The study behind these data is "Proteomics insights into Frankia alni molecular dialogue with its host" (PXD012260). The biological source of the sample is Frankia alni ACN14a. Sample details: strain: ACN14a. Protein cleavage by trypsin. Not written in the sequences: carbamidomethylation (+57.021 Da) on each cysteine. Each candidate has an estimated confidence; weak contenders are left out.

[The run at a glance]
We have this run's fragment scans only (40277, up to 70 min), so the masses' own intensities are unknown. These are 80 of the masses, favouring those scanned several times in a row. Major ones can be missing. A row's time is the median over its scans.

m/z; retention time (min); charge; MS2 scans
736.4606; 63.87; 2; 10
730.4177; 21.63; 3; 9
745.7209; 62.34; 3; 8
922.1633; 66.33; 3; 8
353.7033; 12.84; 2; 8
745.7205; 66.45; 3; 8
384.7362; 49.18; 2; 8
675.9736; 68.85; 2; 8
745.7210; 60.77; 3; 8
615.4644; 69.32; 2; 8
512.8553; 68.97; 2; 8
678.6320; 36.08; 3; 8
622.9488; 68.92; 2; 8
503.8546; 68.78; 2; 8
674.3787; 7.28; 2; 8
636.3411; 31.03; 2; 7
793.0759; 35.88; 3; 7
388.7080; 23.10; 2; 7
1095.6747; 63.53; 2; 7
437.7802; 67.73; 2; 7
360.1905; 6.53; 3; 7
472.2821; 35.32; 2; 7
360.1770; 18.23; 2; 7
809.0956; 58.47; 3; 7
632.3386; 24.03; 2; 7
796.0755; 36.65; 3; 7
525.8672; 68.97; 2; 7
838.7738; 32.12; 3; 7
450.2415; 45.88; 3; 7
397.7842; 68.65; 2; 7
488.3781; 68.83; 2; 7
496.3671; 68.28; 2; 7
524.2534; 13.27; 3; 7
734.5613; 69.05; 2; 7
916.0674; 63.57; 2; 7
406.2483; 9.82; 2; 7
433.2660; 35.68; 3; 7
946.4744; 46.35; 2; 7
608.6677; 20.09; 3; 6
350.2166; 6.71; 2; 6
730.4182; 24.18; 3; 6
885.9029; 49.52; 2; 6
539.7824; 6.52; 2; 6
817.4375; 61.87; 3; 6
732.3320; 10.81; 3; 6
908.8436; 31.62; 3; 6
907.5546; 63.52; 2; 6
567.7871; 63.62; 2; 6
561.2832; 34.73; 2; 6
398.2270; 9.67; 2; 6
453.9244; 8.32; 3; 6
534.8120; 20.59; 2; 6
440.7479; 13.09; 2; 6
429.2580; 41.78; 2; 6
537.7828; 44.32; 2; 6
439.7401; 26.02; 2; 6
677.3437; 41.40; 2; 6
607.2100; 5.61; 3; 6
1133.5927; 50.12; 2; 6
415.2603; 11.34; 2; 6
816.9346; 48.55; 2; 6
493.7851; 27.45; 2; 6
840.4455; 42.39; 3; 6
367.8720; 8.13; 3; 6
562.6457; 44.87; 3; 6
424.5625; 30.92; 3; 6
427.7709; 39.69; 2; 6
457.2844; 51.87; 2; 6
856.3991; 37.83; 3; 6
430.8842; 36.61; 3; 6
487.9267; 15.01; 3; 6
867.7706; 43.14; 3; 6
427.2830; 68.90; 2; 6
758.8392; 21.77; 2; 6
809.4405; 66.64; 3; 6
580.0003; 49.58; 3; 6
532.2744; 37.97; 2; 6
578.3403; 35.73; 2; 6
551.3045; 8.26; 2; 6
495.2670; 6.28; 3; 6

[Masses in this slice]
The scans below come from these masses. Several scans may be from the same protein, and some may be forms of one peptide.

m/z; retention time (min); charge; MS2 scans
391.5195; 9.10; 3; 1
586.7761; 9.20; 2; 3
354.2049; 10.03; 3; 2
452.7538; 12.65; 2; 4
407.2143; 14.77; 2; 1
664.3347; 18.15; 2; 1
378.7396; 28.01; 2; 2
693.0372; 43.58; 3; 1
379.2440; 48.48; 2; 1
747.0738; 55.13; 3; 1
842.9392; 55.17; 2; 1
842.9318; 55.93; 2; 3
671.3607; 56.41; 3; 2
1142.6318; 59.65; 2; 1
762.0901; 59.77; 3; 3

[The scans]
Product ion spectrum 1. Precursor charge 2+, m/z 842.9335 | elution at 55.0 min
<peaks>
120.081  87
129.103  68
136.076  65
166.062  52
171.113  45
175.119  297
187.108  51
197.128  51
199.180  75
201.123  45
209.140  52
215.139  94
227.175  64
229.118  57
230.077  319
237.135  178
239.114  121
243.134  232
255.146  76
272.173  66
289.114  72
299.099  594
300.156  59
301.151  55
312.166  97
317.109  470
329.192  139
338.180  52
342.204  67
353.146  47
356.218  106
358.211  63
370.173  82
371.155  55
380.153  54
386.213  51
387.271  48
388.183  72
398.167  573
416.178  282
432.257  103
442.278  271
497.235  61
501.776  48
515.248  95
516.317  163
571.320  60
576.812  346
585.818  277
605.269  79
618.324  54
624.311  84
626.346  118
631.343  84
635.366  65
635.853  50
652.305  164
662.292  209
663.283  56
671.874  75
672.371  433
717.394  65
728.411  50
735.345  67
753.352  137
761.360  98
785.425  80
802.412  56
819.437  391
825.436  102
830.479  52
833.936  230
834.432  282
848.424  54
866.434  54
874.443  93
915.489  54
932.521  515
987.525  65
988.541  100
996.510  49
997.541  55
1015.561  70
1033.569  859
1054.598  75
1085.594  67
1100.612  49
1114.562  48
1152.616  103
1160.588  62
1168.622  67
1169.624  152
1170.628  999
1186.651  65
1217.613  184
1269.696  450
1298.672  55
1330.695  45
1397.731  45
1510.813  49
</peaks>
Call: DNSVVHTLFTEIGPR
Chance of being right: 0.99
Protein: Large ribosomal subunit protein bL17 (rplQ, Q0RRP2)
Annotation: 120.081 -> immonium F, 171.113 -> int. IG, 175.119 -> y1, 187.108 -> int. SV, 197.128 -> int. TL-H2O, 209.140 -> int. VH-CO, 215.139 -> int. TL, 230.077 -> b2, 237.135 -> int. VH, 239.114 -> int. HT, 255.146 -> y2-NH3, 272.173 -> y2, 289.114 -> a3, 299.099 -> b3-H2O, 300.156 -> int. EIG, 301.151 -> int. NSV, 312.166 -> y3-NH3, 317.109 -> b3, 329.192 -> y3, 338.180 -> int. VHT, 388.183 -> a4, 398.167 -> b4-H2O, 416.178 -> b4, 442.278 -> y4, 497.235 -> b5-H2O, 515.248 -> b5, 571.320 -> y5, 576.812 -> y10-H2O 2+, 585.818 -> y10 2+, 624.311 -> a6, 626.346 -> y11-H2O 2+, 652.305 -> b6, 672.371 -> y6, 735.345 -> b7-H2O, 753.352 -> b7, 785.425 -> y14 2+, 802.412 -> y7-NH3, 819.437 -> y7, 833.936 -> parent-H2O 2+, 834.432 -> parent-NH3 2+, 848.424 -> b8-H2O, 866.434 -> b8, 915.489 -> y8-NH3, 932.521 -> y8, 1015.561 -> y9-H2O, 1033.569 -> y9, 1114.562 -> b10, 1152.616 -> y10-H2O, 1170.628 -> y10, 1269.696 -> y11
Probably co-isolated: LELLGGDGTIVADGSLR, 2+, precursor 843.46. Ions: 243.134 -> b2, 356.218 -> b3, 432.257 -> y4, 618.324 -> y6, 717.394 -> y7, 830.479 -> y8, 988.541 -> y10, 1160.588 -> y12, 1217.613 -> y13, 1330.695 -> y14

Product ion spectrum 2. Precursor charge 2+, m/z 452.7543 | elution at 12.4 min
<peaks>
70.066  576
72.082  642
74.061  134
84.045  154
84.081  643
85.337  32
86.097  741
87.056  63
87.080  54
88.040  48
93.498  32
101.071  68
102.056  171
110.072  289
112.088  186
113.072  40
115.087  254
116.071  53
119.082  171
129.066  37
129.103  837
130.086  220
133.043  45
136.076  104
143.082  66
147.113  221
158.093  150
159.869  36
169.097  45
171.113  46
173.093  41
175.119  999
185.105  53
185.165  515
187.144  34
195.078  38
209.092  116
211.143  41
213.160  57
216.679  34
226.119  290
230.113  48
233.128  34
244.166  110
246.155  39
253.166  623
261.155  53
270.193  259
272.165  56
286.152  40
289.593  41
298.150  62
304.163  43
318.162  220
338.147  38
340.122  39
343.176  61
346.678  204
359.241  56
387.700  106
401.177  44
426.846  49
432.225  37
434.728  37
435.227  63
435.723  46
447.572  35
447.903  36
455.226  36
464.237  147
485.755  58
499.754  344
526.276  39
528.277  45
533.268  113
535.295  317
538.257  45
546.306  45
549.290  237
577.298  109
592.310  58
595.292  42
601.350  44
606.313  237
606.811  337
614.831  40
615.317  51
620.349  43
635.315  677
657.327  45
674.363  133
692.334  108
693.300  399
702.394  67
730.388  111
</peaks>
Call: LRPYAER
Chance of being right: 0.85
Protein: Large ribosomal subunit protein bL17 (rplQ, Q0RRP2)
Annotation: 70.066 -> immonium P, 84.045 -> immonium E-H2O, 86.097 -> immonium L/I, 102.056 -> immonium E, 112.088 -> immonium R-NH3, 136.076 -> immonium Y, 158.093 -> y1-NH3, 175.119 -> y1, 253.166 -> b2-NH3, 270.193 -> b2, 286.152 -> y2-H2O, 304.163 -> y2, 318.162 -> y5 2+, 387.700 -> y6-NH3 2+, 538.257 -> y4, 601.350 -> b5, 635.315 -> y5, 702.394 -> a6, 730.388 -> b6

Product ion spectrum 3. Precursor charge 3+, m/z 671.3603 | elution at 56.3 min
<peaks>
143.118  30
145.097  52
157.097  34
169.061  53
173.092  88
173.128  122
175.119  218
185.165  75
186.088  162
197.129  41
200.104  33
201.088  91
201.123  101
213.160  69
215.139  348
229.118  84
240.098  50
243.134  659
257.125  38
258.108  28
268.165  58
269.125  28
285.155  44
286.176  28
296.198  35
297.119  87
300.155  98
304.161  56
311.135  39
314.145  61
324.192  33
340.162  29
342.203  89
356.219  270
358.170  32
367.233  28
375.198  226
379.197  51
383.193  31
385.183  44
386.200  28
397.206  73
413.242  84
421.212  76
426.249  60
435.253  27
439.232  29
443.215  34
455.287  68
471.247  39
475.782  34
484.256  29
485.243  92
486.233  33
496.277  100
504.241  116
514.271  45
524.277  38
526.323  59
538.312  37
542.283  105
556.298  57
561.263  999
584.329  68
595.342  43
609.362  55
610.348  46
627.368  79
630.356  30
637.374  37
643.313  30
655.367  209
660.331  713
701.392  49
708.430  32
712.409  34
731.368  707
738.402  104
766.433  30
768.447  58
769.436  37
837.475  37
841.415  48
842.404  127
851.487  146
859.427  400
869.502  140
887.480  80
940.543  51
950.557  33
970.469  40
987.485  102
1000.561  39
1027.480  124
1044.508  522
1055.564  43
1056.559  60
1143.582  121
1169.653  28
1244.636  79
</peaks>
Call: IELVEALTVGQQAVGEAER
Chance of being right: 0.99
Protein: Large ribosomal subunit protein bL17 (rplQ, Q0RRP2)
Annotation: 157.097 -> int. VG, 173.092 -> int. EA-CO, 173.128 -> int. TV-CO, 175.119 -> y1, 185.165 -> int. LV-CO, 186.088 -> int. GQ, 200.104 -> int. QA, 201.088 -> int. EA, 201.123 -> int. TV, 213.160 -> int. LV, 215.139 -> a2, 229.118 -> int. VE, 240.098 -> int. GEA-H2O, 243.134 -> b2, 257.125 -> int. QQ, 258.108 -> int. GEA, 268.165 -> int. ALT-H2O, 285.155 -> int. VGQ, 286.176 -> int. ALT, 300.155 -> int. VEA, 304.161 -> y2, 314.145 -> int. GQQ, 324.192 -> int. ELV-H2O, 342.203 -> int. ELV, 356.219 -> b3, 358.170 -> y3-NH3, 375.198 -> y3, 385.183 -> int. GQQA, 413.242 -> int. LVEA, 421.212 -> y8-H2O 2+, 455.287 -> b4, 471.247 -> int. ELVE, 485.243 -> y9-H2O 2+, 486.233 -> y4-H2O, 504.241 -> y4, 561.263 -> y5, 584.329 -> b5, 627.368 -> a6, 655.367 -> b6, 660.331 -> y6, 731.368 -> y7, 768.447 -> b7, 841.415 -> y8-H2O, 842.404 -> y8-NH3, 851.487 -> b8-H2O, 859.427 -> y8, 869.502 -> b8, 950.557 -> b9-H2O, 987.485 -> y9, 1027.480 -> y10-NH3, 1044.508 -> y10, 1143.582 -> y11

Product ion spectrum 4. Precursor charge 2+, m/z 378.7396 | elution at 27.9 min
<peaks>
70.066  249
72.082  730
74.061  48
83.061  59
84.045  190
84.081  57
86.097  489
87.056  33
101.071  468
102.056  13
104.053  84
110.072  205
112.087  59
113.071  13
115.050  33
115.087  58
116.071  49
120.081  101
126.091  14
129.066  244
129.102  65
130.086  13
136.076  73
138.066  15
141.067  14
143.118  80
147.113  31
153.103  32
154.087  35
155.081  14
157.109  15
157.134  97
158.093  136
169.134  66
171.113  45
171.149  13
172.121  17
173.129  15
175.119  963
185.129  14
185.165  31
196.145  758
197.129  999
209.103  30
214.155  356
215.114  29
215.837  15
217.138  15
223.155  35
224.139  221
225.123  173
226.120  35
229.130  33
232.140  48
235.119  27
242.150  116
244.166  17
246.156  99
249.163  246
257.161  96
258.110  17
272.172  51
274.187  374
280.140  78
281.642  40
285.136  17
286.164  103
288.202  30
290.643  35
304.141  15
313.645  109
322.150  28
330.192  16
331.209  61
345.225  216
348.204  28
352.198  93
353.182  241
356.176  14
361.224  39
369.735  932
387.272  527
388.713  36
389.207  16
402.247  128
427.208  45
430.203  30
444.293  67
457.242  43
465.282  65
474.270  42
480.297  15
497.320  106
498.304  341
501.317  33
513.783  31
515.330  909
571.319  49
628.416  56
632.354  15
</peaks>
Call: QILGLGR
Chance of being right: 0.95
Protein: Uncharacterized protein (FRAAL0289, Q0RTY0)
Annotation: 84.045 -> immonium Q-NH3, 86.097 -> immonium L/I, 101.071 -> a1, 112.087 -> immonium R-NH3, 143.118 -> int. LG-CO, 157.109 -> y1-H2O, 158.093 -> y1-NH3, 171.113 -> int. LG, 175.119 -> y1, 214.155 -> a2, 215.114 -> y2-NH3, 224.139 -> b2-H2O, 225.123 -> b2-NH3, 232.140 -> y2, 242.150 -> b2, 345.225 -> y3, 369.735 -> parent-H2O 2+, 402.247 -> y4, 498.304 -> y5-NH3, 515.330 -> y5, 628.416 -> y6

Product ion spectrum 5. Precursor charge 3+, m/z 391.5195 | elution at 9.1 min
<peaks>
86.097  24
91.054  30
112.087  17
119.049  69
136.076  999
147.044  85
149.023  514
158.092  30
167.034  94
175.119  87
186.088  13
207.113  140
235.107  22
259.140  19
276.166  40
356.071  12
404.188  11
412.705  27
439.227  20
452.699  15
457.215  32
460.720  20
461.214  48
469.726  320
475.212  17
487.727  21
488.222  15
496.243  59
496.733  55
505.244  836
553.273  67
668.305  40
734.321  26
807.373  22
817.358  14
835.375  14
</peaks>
Call: YANRDGGYTR
Chance of being right: 0.99
Protein: Large ribosomal subunit protein bL17 (rplQ, Q0RRP2)
Annotation: 112.087 -> immonium R-NH3, 136.076 -> immonium Y, 158.092 -> y1-NH3, 175.119 -> y1, 186.088 -> int. AN, 207.113 -> a2, 235.107 -> b2, 259.140 -> y2-NH3, 276.166 -> y2, 404.188 -> y7-NH3 2+, 412.705 -> y7 2+, 439.227 -> y3, 457.215 -> int. ANRD, 460.720 -> y8-H2O 2+, 461.214 -> y8-NH3 2+, 469.726 -> y8 2+, 488.222 -> b4-NH3, 496.733 -> y9-NH3 2+, 553.273 -> y5, 668.305 -> y6, 734.321 -> b7, 807.373 -> y7-NH3

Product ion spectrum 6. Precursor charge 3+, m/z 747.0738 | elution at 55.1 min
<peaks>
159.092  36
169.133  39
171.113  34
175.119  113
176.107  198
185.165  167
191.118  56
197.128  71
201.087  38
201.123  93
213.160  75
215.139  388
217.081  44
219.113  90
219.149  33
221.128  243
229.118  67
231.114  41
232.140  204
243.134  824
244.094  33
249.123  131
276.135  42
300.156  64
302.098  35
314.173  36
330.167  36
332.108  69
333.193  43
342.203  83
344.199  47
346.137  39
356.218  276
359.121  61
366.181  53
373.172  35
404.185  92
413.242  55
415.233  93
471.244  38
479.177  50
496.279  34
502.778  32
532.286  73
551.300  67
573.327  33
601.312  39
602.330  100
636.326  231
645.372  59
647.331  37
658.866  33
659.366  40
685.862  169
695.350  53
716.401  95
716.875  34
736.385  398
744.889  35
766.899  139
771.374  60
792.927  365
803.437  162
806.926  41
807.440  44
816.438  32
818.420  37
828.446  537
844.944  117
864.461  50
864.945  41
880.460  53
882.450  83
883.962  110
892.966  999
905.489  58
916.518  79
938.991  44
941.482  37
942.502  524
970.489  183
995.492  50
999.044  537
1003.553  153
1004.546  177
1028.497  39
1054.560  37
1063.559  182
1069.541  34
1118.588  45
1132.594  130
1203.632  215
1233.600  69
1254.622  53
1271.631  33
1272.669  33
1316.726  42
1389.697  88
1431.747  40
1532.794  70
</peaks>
Compared with scan 3, the neutral mass is about 227.14 Da heavier. Recurring here: scan 3's b2, b3 and y1.
Call: IELVEALTVGQQAVGEAERAR
Chance of being right: 0.99
Protein: Large ribosomal subunit protein bL17 (rplQ, Q0RRP2)
Annotation: 171.113 -> int. AV, 175.119 -> y1, 185.165 -> int. LV-CO, 201.087 -> int. EA, 201.123 -> int. TV, 213.160 -> int. LV, 215.139 -> a2, 229.118 -> int. VE, 243.134 -> b2, 300.156 -> int. VEA, 314.173 -> int. EAL, 342.203 -> int. ELV, 356.218 -> b3, 413.242 -> int. LVEA, 471.244 -> y9-NH3 2+, 636.326 -> y12 2+, 685.862 -> y13 2+, 736.385 -> y14 2+, 771.374 -> y7-NH3, 792.927 -> y15 2+, 828.446 -> y16 2+, 883.962 -> y17-H2O 2+, 892.966 -> y17 2+, 941.482 -> y9-NH3, 942.502 -> y18 2+, 999.044 -> y19 2+, 1054.560 -> y20-H2O 2+, 1063.559 -> y20 2+, 1069.541 -> y10-NH3, 1254.622 -> y12-NH3

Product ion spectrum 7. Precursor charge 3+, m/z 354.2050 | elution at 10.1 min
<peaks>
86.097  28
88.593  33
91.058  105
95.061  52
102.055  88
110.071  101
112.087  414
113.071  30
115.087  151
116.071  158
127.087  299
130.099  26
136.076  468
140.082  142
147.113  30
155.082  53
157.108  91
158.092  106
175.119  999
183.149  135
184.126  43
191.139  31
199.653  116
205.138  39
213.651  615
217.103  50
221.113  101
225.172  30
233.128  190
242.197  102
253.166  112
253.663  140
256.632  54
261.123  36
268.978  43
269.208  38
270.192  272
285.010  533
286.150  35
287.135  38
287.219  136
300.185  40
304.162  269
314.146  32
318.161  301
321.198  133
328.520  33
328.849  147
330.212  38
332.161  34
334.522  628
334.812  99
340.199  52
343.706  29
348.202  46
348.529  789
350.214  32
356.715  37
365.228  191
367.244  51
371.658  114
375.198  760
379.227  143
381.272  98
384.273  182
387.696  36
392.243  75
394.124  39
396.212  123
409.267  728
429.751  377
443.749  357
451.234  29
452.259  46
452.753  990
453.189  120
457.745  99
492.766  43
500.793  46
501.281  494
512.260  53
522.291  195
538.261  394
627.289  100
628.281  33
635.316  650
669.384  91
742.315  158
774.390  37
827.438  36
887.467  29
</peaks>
Relative to scan 2, the neutral mass is about 156.10 Da heavier. Shared peaks include scan 2's y1, y2, y4, y5 and y5 2+.
Call: RLRPYAER
Chance of being right: 0.99
Protein: Large ribosomal subunit protein bL17 (rplQ, Q0RRP2)
Annotation: 86.097 -> immonium L/I, 102.055 -> immonium E, 112.087 -> immonium R-NH3, 127.087 -> b2-NH3 2+, 136.076 -> immonium Y, 157.108 -> y1-H2O, 158.092 -> y1-NH3, 175.119 -> y1, 205.138 -> b3-NH3 2+, 213.651 -> b3 2+, 242.197 -> a2, 253.166 -> b2-NH3, 253.663 -> b4-NH3 2+, 261.123 -> y4-NH3 2+, 270.192 -> b2, 286.150 -> y2-H2O, 287.135 -> y2-NH3, 304.162 -> y2, 318.161 -> y5 2+, 332.161 -> int. PYA, 343.706 -> b5 2+, 348.202 -> parent-H2O 3+, 348.529 -> parent-NH3 3+, 367.244 -> int. LRP, 375.198 -> y3, 379.227 -> b6 2+, 387.696 -> y6-NH3 2+, 396.212 -> y6 2+, 409.267 -> b3-NH3, 443.749 -> b7 2+, 452.753 -> y7 2+, 538.261 -> y4, 635.316 -> y5, 669.384 -> b5-NH3, 774.390 -> y6-NH3, 887.467 -> y7-NH3

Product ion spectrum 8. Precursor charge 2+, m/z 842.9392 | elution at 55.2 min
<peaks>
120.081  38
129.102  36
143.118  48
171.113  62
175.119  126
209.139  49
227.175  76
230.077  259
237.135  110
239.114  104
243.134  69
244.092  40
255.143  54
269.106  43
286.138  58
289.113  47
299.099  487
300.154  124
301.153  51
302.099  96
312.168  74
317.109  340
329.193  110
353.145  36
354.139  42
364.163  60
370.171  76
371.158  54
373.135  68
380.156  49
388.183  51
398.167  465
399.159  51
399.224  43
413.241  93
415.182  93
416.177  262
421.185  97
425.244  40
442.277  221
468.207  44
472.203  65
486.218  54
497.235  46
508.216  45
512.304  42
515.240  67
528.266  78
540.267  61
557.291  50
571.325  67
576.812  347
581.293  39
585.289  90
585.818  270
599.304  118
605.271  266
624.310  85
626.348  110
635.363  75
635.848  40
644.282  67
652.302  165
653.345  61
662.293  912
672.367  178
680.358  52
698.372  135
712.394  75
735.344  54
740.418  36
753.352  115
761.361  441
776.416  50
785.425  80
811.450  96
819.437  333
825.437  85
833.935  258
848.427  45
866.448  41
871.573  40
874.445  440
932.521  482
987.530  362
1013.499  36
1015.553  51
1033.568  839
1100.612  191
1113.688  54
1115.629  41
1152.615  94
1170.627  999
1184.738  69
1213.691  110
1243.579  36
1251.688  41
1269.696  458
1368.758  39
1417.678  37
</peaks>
The same precursor as scan 1 and at about the same time. Recurring here: that scan's y6, y7, y8, y9, y10, y10 2+, y11 and y14 2+.
Call: DNSVVHTLFTEIGPR
Chance of being right: 0.99
Protein: Large ribosomal subunit protein bL17 (rplQ, Q0RRP2)
Annotation: 120.081 -> immonium F, 143.118 -> int. IG-CO, 171.113 -> int. IG, 175.119 -> y1, 209.139 -> int. VH-CO, 230.077 -> b2, 237.135 -> int. VH, 239.114 -> int. HT, 243.134 -> int. EI, 255.143 -> y2-NH3, 289.113 -> a3, 299.099 -> b3-H2O, 300.154 -> int. EIG, 301.153 -> int. NSV, 312.168 -> y3-NH3, 317.109 -> b3, 329.193 -> y3, 388.183 -> a4, 398.167 -> b4-H2O, 416.177 -> b4, 442.277 -> y4, 497.235 -> b5-H2O, 515.240 -> b5, 571.325 -> y5, 576.812 -> y10-H2O 2+, 585.818 -> y10 2+, 624.310 -> a6, 626.348 -> y11-H2O 2+, 652.302 -> b6, 672.367 -> y6, 735.344 -> b7-H2O, 753.352 -> b7, 776.416 -> y14-H2O 2+, 785.425 -> y14 2+, 819.437 -> y7, 833.935 -> parent-H2O 2+, 848.427 -> b8-H2O, 932.521 -> y8, 1013.499 -> b9, 1015.553 -> y9-H2O, 1033.568 -> y9, 1152.615 -> y10-H2O, 1170.627 -> y10, 1251.688 -> y11-H2O, 1269.696 -> y11, 1368.758 -> y12

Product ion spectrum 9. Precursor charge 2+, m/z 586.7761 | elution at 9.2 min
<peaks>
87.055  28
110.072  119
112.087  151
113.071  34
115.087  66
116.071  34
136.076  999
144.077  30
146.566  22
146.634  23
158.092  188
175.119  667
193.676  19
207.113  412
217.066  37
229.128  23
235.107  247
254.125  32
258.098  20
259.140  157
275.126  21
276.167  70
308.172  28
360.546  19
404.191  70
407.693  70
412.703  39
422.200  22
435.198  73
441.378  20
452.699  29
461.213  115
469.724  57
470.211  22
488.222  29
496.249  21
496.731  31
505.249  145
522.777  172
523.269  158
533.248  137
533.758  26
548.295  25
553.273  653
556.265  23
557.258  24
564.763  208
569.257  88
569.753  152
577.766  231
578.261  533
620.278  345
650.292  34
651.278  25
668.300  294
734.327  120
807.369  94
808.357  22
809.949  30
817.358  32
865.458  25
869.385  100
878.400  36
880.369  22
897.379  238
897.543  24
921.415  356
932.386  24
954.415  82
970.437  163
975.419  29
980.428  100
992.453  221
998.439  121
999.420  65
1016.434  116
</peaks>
The same neutral mass as scan 5, at another charge and at about the same time. Shared peaks include that scan's b2, b7, y1, y2, y5, y6, y7 2+ and y8 2+.
Call: YANRDGGYTR
Chance of being right: 0.99
Protein: Large ribosomal subunit protein bL17 (rplQ, Q0RRP2)
Annotation: 87.055 -> immonium N, 112.087 -> immonium R-NH3, 136.076 -> immonium Y, 158.092 -> y1-NH3, 175.119 -> y1, 207.113 -> a2, 235.107 -> b2, 259.140 -> y2-NH3, 276.167 -> y2, 404.191 -> y7-NH3 2+, 412.703 -> y7 2+, 422.200 -> y3-NH3, 461.213 -> y8-NH3 2+, 469.724 -> y8 2+, 488.222 -> b4-NH3, 496.249 -> y4, 496.731 -> y9-NH3 2+, 505.249 -> b4, 553.273 -> y5, 577.766 -> parent-H2O 2+, 578.261 -> parent-NH3 2+, 620.278 -> b5, 650.292 -> y6-H2O, 651.278 -> y6-NH3, 668.300 -> y6, 734.327 -> b7, 807.369 -> y7-NH3, 869.385 -> a8, 880.369 -> b8-NH3, 897.379 -> b8, 921.415 -> y8-NH3, 970.437 -> a9, 980.428 -> b9-H2O, 992.453 -> y9-NH3, 998.439 -> b9

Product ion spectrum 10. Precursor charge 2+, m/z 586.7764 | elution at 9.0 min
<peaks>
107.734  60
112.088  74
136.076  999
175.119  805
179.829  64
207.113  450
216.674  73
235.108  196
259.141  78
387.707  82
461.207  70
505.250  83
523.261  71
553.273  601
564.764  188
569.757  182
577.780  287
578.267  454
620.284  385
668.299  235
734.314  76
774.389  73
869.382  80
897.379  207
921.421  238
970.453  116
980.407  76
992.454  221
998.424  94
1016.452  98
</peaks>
Same precursor as scan 9 and at about the same time. The peaks in common include scan 9's b4, b5, b7, b8, b9, y1, y5 and y6.
Call: YANRDGGYTR
Chance of being right: 0.99
Protein: Large ribosomal subunit protein bL17 (rplQ, Q0RRP2)
Annotation: 112.088 -> immonium R-NH3, 136.076 -> immonium Y, 175.119 -> y1, 207.113 -> a2, 235.108 -> b2, 259.141 -> y2-NH3, 461.207 -> y8-NH3 2+, 505.250 -> b4, 553.273 -> y5, 577.780 -> parent-H2O 2+, 578.267 -> parent-NH3 2+, 620.284 -> b5, 668.299 -> y6, 734.314 -> b7, 897.379 -> b8, 921.421 -> y8-NH3, 980.407 -> b9-H2O, 992.454 -> y9-NH3, 998.424 -> b9

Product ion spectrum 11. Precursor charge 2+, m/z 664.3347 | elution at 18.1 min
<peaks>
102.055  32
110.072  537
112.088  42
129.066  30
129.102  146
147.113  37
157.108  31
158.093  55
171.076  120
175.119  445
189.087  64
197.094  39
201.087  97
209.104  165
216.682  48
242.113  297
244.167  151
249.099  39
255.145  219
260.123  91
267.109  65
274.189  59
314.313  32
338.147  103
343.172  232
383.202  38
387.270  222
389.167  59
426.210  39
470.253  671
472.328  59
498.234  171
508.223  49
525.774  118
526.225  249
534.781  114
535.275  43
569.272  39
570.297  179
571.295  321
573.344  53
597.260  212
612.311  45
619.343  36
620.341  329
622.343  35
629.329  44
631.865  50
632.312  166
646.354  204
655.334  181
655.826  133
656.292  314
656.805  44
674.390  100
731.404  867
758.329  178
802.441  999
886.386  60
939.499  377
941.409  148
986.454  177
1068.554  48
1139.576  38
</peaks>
Call: STAEHAGTADLVR
Chance of being right: 0.99
Protein: RNA polymerase sigma factor SigA (sigA, Q8GGT8)
Annotation: 102.055 -> immonium E, 110.072 -> immonium H, 112.088 -> immonium R-NH3, 129.066 -> int. AG, 157.108 -> y1-H2O, 158.093 -> y1-NH3, 171.076 -> b2-H2O, 175.119 -> y1, 189.087 -> b2, 201.087 -> int. AE, 209.104 -> int. HA, 242.113 -> b3-H2O, 249.099 -> int. EH-H2O, 260.123 -> b3, 267.109 -> int. EH, 274.189 -> y2, 338.147 -> int. AEH, 387.270 -> y3, 389.167 -> b4, 470.253 -> y9 2+, 498.234 -> a5, 508.223 -> b5-H2O, 525.774 -> y10-H2O 2+, 526.225 -> b5, 534.781 -> y10 2+, 570.297 -> y11 2+, 573.344 -> y5, 597.260 -> b6, 612.311 -> y12-NH3 2+, 655.334 -> parent-H2O 2+, 655.826 -> parent-NH3 2+, 674.390 -> y6, 731.404 -> y7, 802.441 -> y8, 939.499 -> y9, 941.409 -> b10, 1068.554 -> y10, 1139.576 -> y11

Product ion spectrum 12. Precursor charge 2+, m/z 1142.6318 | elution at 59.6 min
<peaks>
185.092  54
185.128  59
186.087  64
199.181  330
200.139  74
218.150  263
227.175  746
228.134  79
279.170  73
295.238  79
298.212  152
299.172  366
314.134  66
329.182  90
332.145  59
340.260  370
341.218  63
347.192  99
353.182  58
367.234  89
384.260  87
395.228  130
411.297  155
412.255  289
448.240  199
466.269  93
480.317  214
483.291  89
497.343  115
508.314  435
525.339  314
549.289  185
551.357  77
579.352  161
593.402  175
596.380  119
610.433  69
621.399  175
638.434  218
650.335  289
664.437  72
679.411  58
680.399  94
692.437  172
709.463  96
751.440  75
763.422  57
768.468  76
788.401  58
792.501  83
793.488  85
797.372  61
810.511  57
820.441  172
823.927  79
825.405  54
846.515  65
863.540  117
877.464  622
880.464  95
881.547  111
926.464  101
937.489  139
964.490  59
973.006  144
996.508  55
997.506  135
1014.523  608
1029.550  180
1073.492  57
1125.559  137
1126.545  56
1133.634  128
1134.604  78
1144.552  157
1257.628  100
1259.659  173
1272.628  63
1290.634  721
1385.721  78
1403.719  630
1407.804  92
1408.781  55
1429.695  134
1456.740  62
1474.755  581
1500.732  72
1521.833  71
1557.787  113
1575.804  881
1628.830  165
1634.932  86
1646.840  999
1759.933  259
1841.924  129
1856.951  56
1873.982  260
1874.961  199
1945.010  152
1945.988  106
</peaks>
Call: LLLANLATALFEHGGITTTEAK
Chance of being right: 0.99
Protein: Large ribosomal subunit protein bL17 (rplQ, Q0RRP2)
Annotation: 185.128 -> int. LA, 186.087 -> int. AN, 199.181 -> a2, 200.139 -> y2-H2O, 218.150 -> y2, 227.175 -> b2, 228.134 -> int. NL, 298.212 -> int. LLA, 299.172 -> int. LAN, 314.134 -> int. TTE-H2O, 329.182 -> y3-H2O, 332.145 -> int. TTE, 340.260 -> b3, 347.192 -> y3, 411.297 -> b4, 412.255 -> int. LLAN, 448.240 -> y4, 497.343 -> a5, 508.314 -> b5-NH3, 525.339 -> b5, 549.289 -> y5, 621.399 -> b6-NH3, 650.335 -> y6, 692.437 -> b7-NH3, 709.463 -> b7, 763.422 -> y7, 788.401 -> y15 2+, 792.501 -> b8-H2O, 793.488 -> b8-NH3, 810.511 -> b8, 820.441 -> y8, 823.927 -> y16 2+, 863.540 -> b9-H2O, 877.464 -> y9, 880.464 -> y17 2+, 881.547 -> b9, 937.489 -> y18 2+, 964.490 -> y19-NH3 2+, 973.006 -> y19 2+, 996.508 -> y10-H2O, 997.506 -> y10-NH3, 1014.523 -> y10, 1029.550 -> y20 2+, 1125.559 -> y11-H2O, 1126.545 -> y11-NH3, 1133.634 -> parent-H2O 2+, 1272.628 -> y12-H2O, 1290.634 -> y12, 1385.721 -> y13-H2O, 1403.719 -> y13, 1407.804 -> b13, 1456.740 -> y14-H2O, 1474.755 -> y14, 1521.833 -> b15, 1557.787 -> y15-H2O, 1575.804 -> y15, 1628.830 -> y16-H2O, 1634.932 -> b16, 1646.840 -> y16, 1759.933 -> y17, 1856.951 -> y18-NH3, 1873.982 -> y18, 1945.010 -> y19

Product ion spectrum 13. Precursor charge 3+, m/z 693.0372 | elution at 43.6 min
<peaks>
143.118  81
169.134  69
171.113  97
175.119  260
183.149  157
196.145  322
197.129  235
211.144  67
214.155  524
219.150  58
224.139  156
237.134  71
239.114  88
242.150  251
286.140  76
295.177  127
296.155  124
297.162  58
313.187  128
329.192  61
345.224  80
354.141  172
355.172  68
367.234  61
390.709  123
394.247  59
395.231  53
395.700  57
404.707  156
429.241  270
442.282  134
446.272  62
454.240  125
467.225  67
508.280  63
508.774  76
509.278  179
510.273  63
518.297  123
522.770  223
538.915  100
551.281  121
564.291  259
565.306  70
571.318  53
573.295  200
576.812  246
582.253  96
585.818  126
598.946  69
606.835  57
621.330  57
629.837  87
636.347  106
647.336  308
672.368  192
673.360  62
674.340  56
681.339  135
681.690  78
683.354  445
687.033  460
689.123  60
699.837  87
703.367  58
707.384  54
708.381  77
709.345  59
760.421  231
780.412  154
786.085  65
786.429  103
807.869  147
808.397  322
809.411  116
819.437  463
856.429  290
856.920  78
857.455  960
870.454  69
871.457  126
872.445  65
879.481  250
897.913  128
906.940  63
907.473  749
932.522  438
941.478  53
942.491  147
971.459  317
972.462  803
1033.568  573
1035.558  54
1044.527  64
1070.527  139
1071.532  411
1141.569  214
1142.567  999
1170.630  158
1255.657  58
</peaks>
Compared with scan 8, the neutral mass is about 392.23 Da heavier. The peaks in common include scan 8's y4, y5, y6, y7, y8, y9, y10 and y10 2+. Moved by the same mass: that scan's b3 to 709.345 (b6 here), b4 to 808.397 (b7 here), b5 to 907.473 (b8 here), b6 to 1044.527 (b9 here).
Call: HVRDNSVVHTLFTEIGPR
Chance of being right: 0.99
Protein: Large ribosomal subunit protein bL17 (rplQ, Q0RRP2)
Annotation: 175.119 -> y1, 237.134 -> b2, 329.192 -> y3, 355.172 -> b6 2+, 395.700 -> b7-H2O 2+, 404.707 -> b7 2+, 442.282 -> y4, 454.240 -> b8 2+, 508.280 -> y9-H2O 2+, 508.774 -> y9-NH3 2+, 522.770 -> b9 2+, 564.291 -> b10-H2O 2+, 571.318 -> y5, 573.295 -> b10 2+, 576.812 -> y10-H2O 2+, 585.818 -> y10 2+, 621.330 -> b11-NH3 2+, 629.837 -> b11 2+, 672.368 -> y6, 681.339 -> a6, 687.033 -> parent-H2O 3+, 703.367 -> b12 2+, 709.345 -> b6, 780.412 -> a7, 808.397 -> b7, 809.411 -> b14-H2O 2+, 819.437 -> y7, 879.481 -> a8, 907.473 -> b8, 932.522 -> y8, 1033.568 -> y9, 1044.527 -> b9, 1170.630 -> y10
Probably co-isolated: AAVAEAYAAGYLGR, 2+, precursor 691.86. Ions: 242.150 -> b3, 313.187 -> b4, 345.224 -> y3, 565.306 -> y5, 636.347 -> y6, 707.384 -> y7, 941.478 -> y9, 1070.527 -> y10, 1141.569 -> y11

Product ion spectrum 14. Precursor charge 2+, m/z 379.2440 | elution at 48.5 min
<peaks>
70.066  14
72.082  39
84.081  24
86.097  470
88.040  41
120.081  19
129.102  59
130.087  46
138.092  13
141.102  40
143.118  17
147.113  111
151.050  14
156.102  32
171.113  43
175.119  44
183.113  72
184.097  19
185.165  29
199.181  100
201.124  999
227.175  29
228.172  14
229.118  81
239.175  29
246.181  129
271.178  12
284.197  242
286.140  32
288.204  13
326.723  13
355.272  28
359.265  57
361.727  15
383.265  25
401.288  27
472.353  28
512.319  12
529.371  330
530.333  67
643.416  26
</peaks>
Call: DLGLLVK
Chance of being right: 0.99
Protein: RNA polymerase sigma factor SigA (sigA, Q8GGT8)
Annotation: 72.082 -> immonium V, 84.081 -> immonium K-NH3, 86.097 -> immonium L/I, 88.040 -> a1, 129.102 -> y1-H2O, 130.087 -> y1-NH3, 143.118 -> int. LG-CO, 147.113 -> y1, 171.113 -> int. LG, 199.181 -> int. LL-CO, 201.124 -> a2, 227.175 -> int. LL, 228.172 -> y2-H2O, 229.118 -> b2, 246.181 -> y2, 284.197 -> int. LGL, 286.140 -> b3, 359.265 -> y3, 383.265 -> int. GLLV, 472.353 -> y4, 529.371 -> y5

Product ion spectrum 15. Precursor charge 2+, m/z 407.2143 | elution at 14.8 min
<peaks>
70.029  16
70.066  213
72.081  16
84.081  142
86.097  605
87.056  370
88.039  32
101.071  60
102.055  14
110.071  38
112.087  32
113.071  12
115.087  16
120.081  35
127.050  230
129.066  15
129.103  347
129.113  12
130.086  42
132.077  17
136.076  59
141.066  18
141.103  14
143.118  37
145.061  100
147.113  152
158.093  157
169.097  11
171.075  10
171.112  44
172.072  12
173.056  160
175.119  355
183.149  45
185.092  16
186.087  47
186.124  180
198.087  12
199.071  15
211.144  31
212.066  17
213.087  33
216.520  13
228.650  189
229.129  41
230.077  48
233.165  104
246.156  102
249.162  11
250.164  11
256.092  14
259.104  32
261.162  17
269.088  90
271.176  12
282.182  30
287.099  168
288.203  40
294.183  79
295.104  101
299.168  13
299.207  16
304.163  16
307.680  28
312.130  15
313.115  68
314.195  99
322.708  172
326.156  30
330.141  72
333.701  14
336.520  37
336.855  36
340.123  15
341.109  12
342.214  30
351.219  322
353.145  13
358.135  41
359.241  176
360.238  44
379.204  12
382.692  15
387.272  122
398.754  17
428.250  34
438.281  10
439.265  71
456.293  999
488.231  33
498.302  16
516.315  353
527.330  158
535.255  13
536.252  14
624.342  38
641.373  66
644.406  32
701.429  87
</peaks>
Call: GDNAPLAR
Chance of being right: 0.99
Protein: Large ribosomal subunit protein bL17 (rplQ, Q0RRP2)
Annotation: 70.066 -> immonium P, 86.097 -> immonium L/I, 87.056 -> immonium N, 88.039 -> immonium D, 112.087 -> immonium R-NH3, 129.113 -> immonium R, 141.103 -> int. AP-CO, 145.061 -> a2, 158.093 -> y1-NH3, 169.097 -> int. AP, 173.056 -> b2, 175.119 -> y1, 183.149 -> int. PL-CO, 186.087 -> int. NA, 211.144 -> int. PL, 228.650 -> y4 2+, 229.129 -> y2-NH3, 230.077 -> int. DN, 246.156 -> y2, 259.104 -> a3, 269.088 -> b3-H2O, 282.182 -> int. APL, 287.099 -> b3, 330.141 -> a4, 340.123 -> b4-H2O, 341.109 -> b4-NH3, 342.214 -> y3-NH3, 358.135 -> b4, 359.241 -> y3, 438.281 -> y4-H2O, 439.265 -> y4-NH3, 456.293 -> y4, 527.330 -> y5, 624.342 -> y6-NH3, 641.373 -> y6
Probably co-isolated: LGKEVIR, 2+, precursor 407.76. Ions: 171.112 -> b2, 288.203 -> y2, 299.207 -> b3, 387.272 -> y3, 428.250 -> b4, 516.315 -> y4, 644.406 -> y5, 701.429 -> y6

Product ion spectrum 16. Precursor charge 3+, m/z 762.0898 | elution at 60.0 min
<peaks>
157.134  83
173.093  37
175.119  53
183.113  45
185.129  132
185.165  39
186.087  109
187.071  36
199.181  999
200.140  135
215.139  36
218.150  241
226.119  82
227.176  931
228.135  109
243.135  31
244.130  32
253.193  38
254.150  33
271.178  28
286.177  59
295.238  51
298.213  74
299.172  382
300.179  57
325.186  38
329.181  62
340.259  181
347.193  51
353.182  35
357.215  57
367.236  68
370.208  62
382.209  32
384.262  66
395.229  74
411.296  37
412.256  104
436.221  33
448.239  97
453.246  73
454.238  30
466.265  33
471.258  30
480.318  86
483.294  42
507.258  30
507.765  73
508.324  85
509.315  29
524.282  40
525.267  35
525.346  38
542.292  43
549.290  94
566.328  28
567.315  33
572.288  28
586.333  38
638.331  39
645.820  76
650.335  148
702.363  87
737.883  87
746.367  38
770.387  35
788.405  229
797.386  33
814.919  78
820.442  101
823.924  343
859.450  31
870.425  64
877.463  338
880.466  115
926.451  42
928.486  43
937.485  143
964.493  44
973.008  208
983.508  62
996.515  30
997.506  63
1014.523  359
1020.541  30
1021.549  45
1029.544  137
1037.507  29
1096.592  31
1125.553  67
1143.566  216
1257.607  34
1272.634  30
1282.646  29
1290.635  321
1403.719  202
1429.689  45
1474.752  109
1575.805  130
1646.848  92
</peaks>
Same neutral mass as scan 12, in a different charge state and at about the same time. The peaks in common include scan 12's y15, y15 2+, y16, y16 2+, y17 2+, y18 2+, y19 2+ and y20 2+.
Call: LLLANLATALFEHGGITTTEAK
Chance of being right: 0.99
Protein: Large ribosomal subunit protein bL17 (rplQ, Q0RRP2)
Annotation: 157.134 -> int. LA-CO, 173.093 -> int. AT, 185.129 -> int. LA, 186.087 -> int. AN, 199.181 -> a2, 200.140 -> y2-H2O, 215.139 -> int. IT, 218.150 -> y2, 226.119 -> int. ATA-H2O, 227.176 -> b2, 228.135 -> int. NL, 244.130 -> int. ATA, 286.177 -> int. LAT, 298.213 -> int. LLA, 299.172 -> int. LAN, 329.181 -> y3-H2O, 340.259 -> b3, 347.193 -> y3, 357.215 -> int. LATA, 370.208 -> int. ANLA, 411.296 -> b4, 412.256 -> int. LLAN, 448.239 -> y4, 507.765 -> y10 2+, 549.290 -> y5, 572.288 -> y11 2+, 645.820 -> y12 2+, 650.335 -> y6, 702.363 -> y13 2+, 737.883 -> y14 2+, 788.405 -> y15 2+, 814.919 -> y16-H2O 2+, 820.442 -> y8, 823.924 -> y16 2+, 859.450 -> y9-H2O, 877.463 -> y9, 880.466 -> y17 2+, 928.486 -> y18-H2O 2+, 937.485 -> y18 2+, 964.493 -> y19-NH3 2+, 973.008 -> y19 2+, 996.515 -> y10-H2O, 1014.523 -> y10, 1020.541 -> y20-H2O 2+, 1029.544 -> y20 2+, 1125.553 -> y11-H2O, 1143.566 -> y11, 1272.634 -> y12-H2O, 1290.635 -> y12, 1403.719 -> y13, 1474.752 -> y14, 1575.805 -> y15, 1646.848 -> y16

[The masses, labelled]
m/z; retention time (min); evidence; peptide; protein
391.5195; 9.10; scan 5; YANRDGGYTR; rplQ
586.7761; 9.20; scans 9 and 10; YANRDGGYTR; rplQ
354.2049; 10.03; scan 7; RLRPYAER; rplQ
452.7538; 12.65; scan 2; LRPYAER; rplQ
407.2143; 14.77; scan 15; GDNAPLAR; rplQ
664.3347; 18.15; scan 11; STAEHAGTADLVR; sigA
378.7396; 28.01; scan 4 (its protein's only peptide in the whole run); QILGLGR; Uncharacterized protein (Q0RTY0) (rests on one peptide)
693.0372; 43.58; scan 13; HVRDNSVVHTLFTEIGPR; rplQ
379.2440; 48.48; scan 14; DLGLLVK; sigA
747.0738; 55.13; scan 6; IELVEALTVGQQAVGEAERAR; rplQ
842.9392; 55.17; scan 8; DNSVVHTLFTEIGPR; rplQ
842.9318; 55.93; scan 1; DNSVVHTLFTEIGPR; rplQ
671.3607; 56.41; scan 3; IELVEALTVGQQAVGEAER; rplQ
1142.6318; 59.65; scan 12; LLLANLATALFEHGGITTTEAK; rplQ
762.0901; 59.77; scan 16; LLLANLATALFEHGGITTTEAK; rplQ

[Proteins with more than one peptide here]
- Scans 1, 2, 3, 5, 6, 7, 8, 9, 10, 12, 13, 15 and 16: 9 peptides of Large ribosomal subunit protein bL17 (rplQ, Q0RRP2). These scans cover residues 19-40, 43-50, 69-96 and 105-133 of its 204 residues.
- Scans 11 and 14: 2 peptides of RNA polymerase sigma factor SigA (sigA, Q8GGT8). These scans cover residues 78-90 and 137-143 of its 385 residues.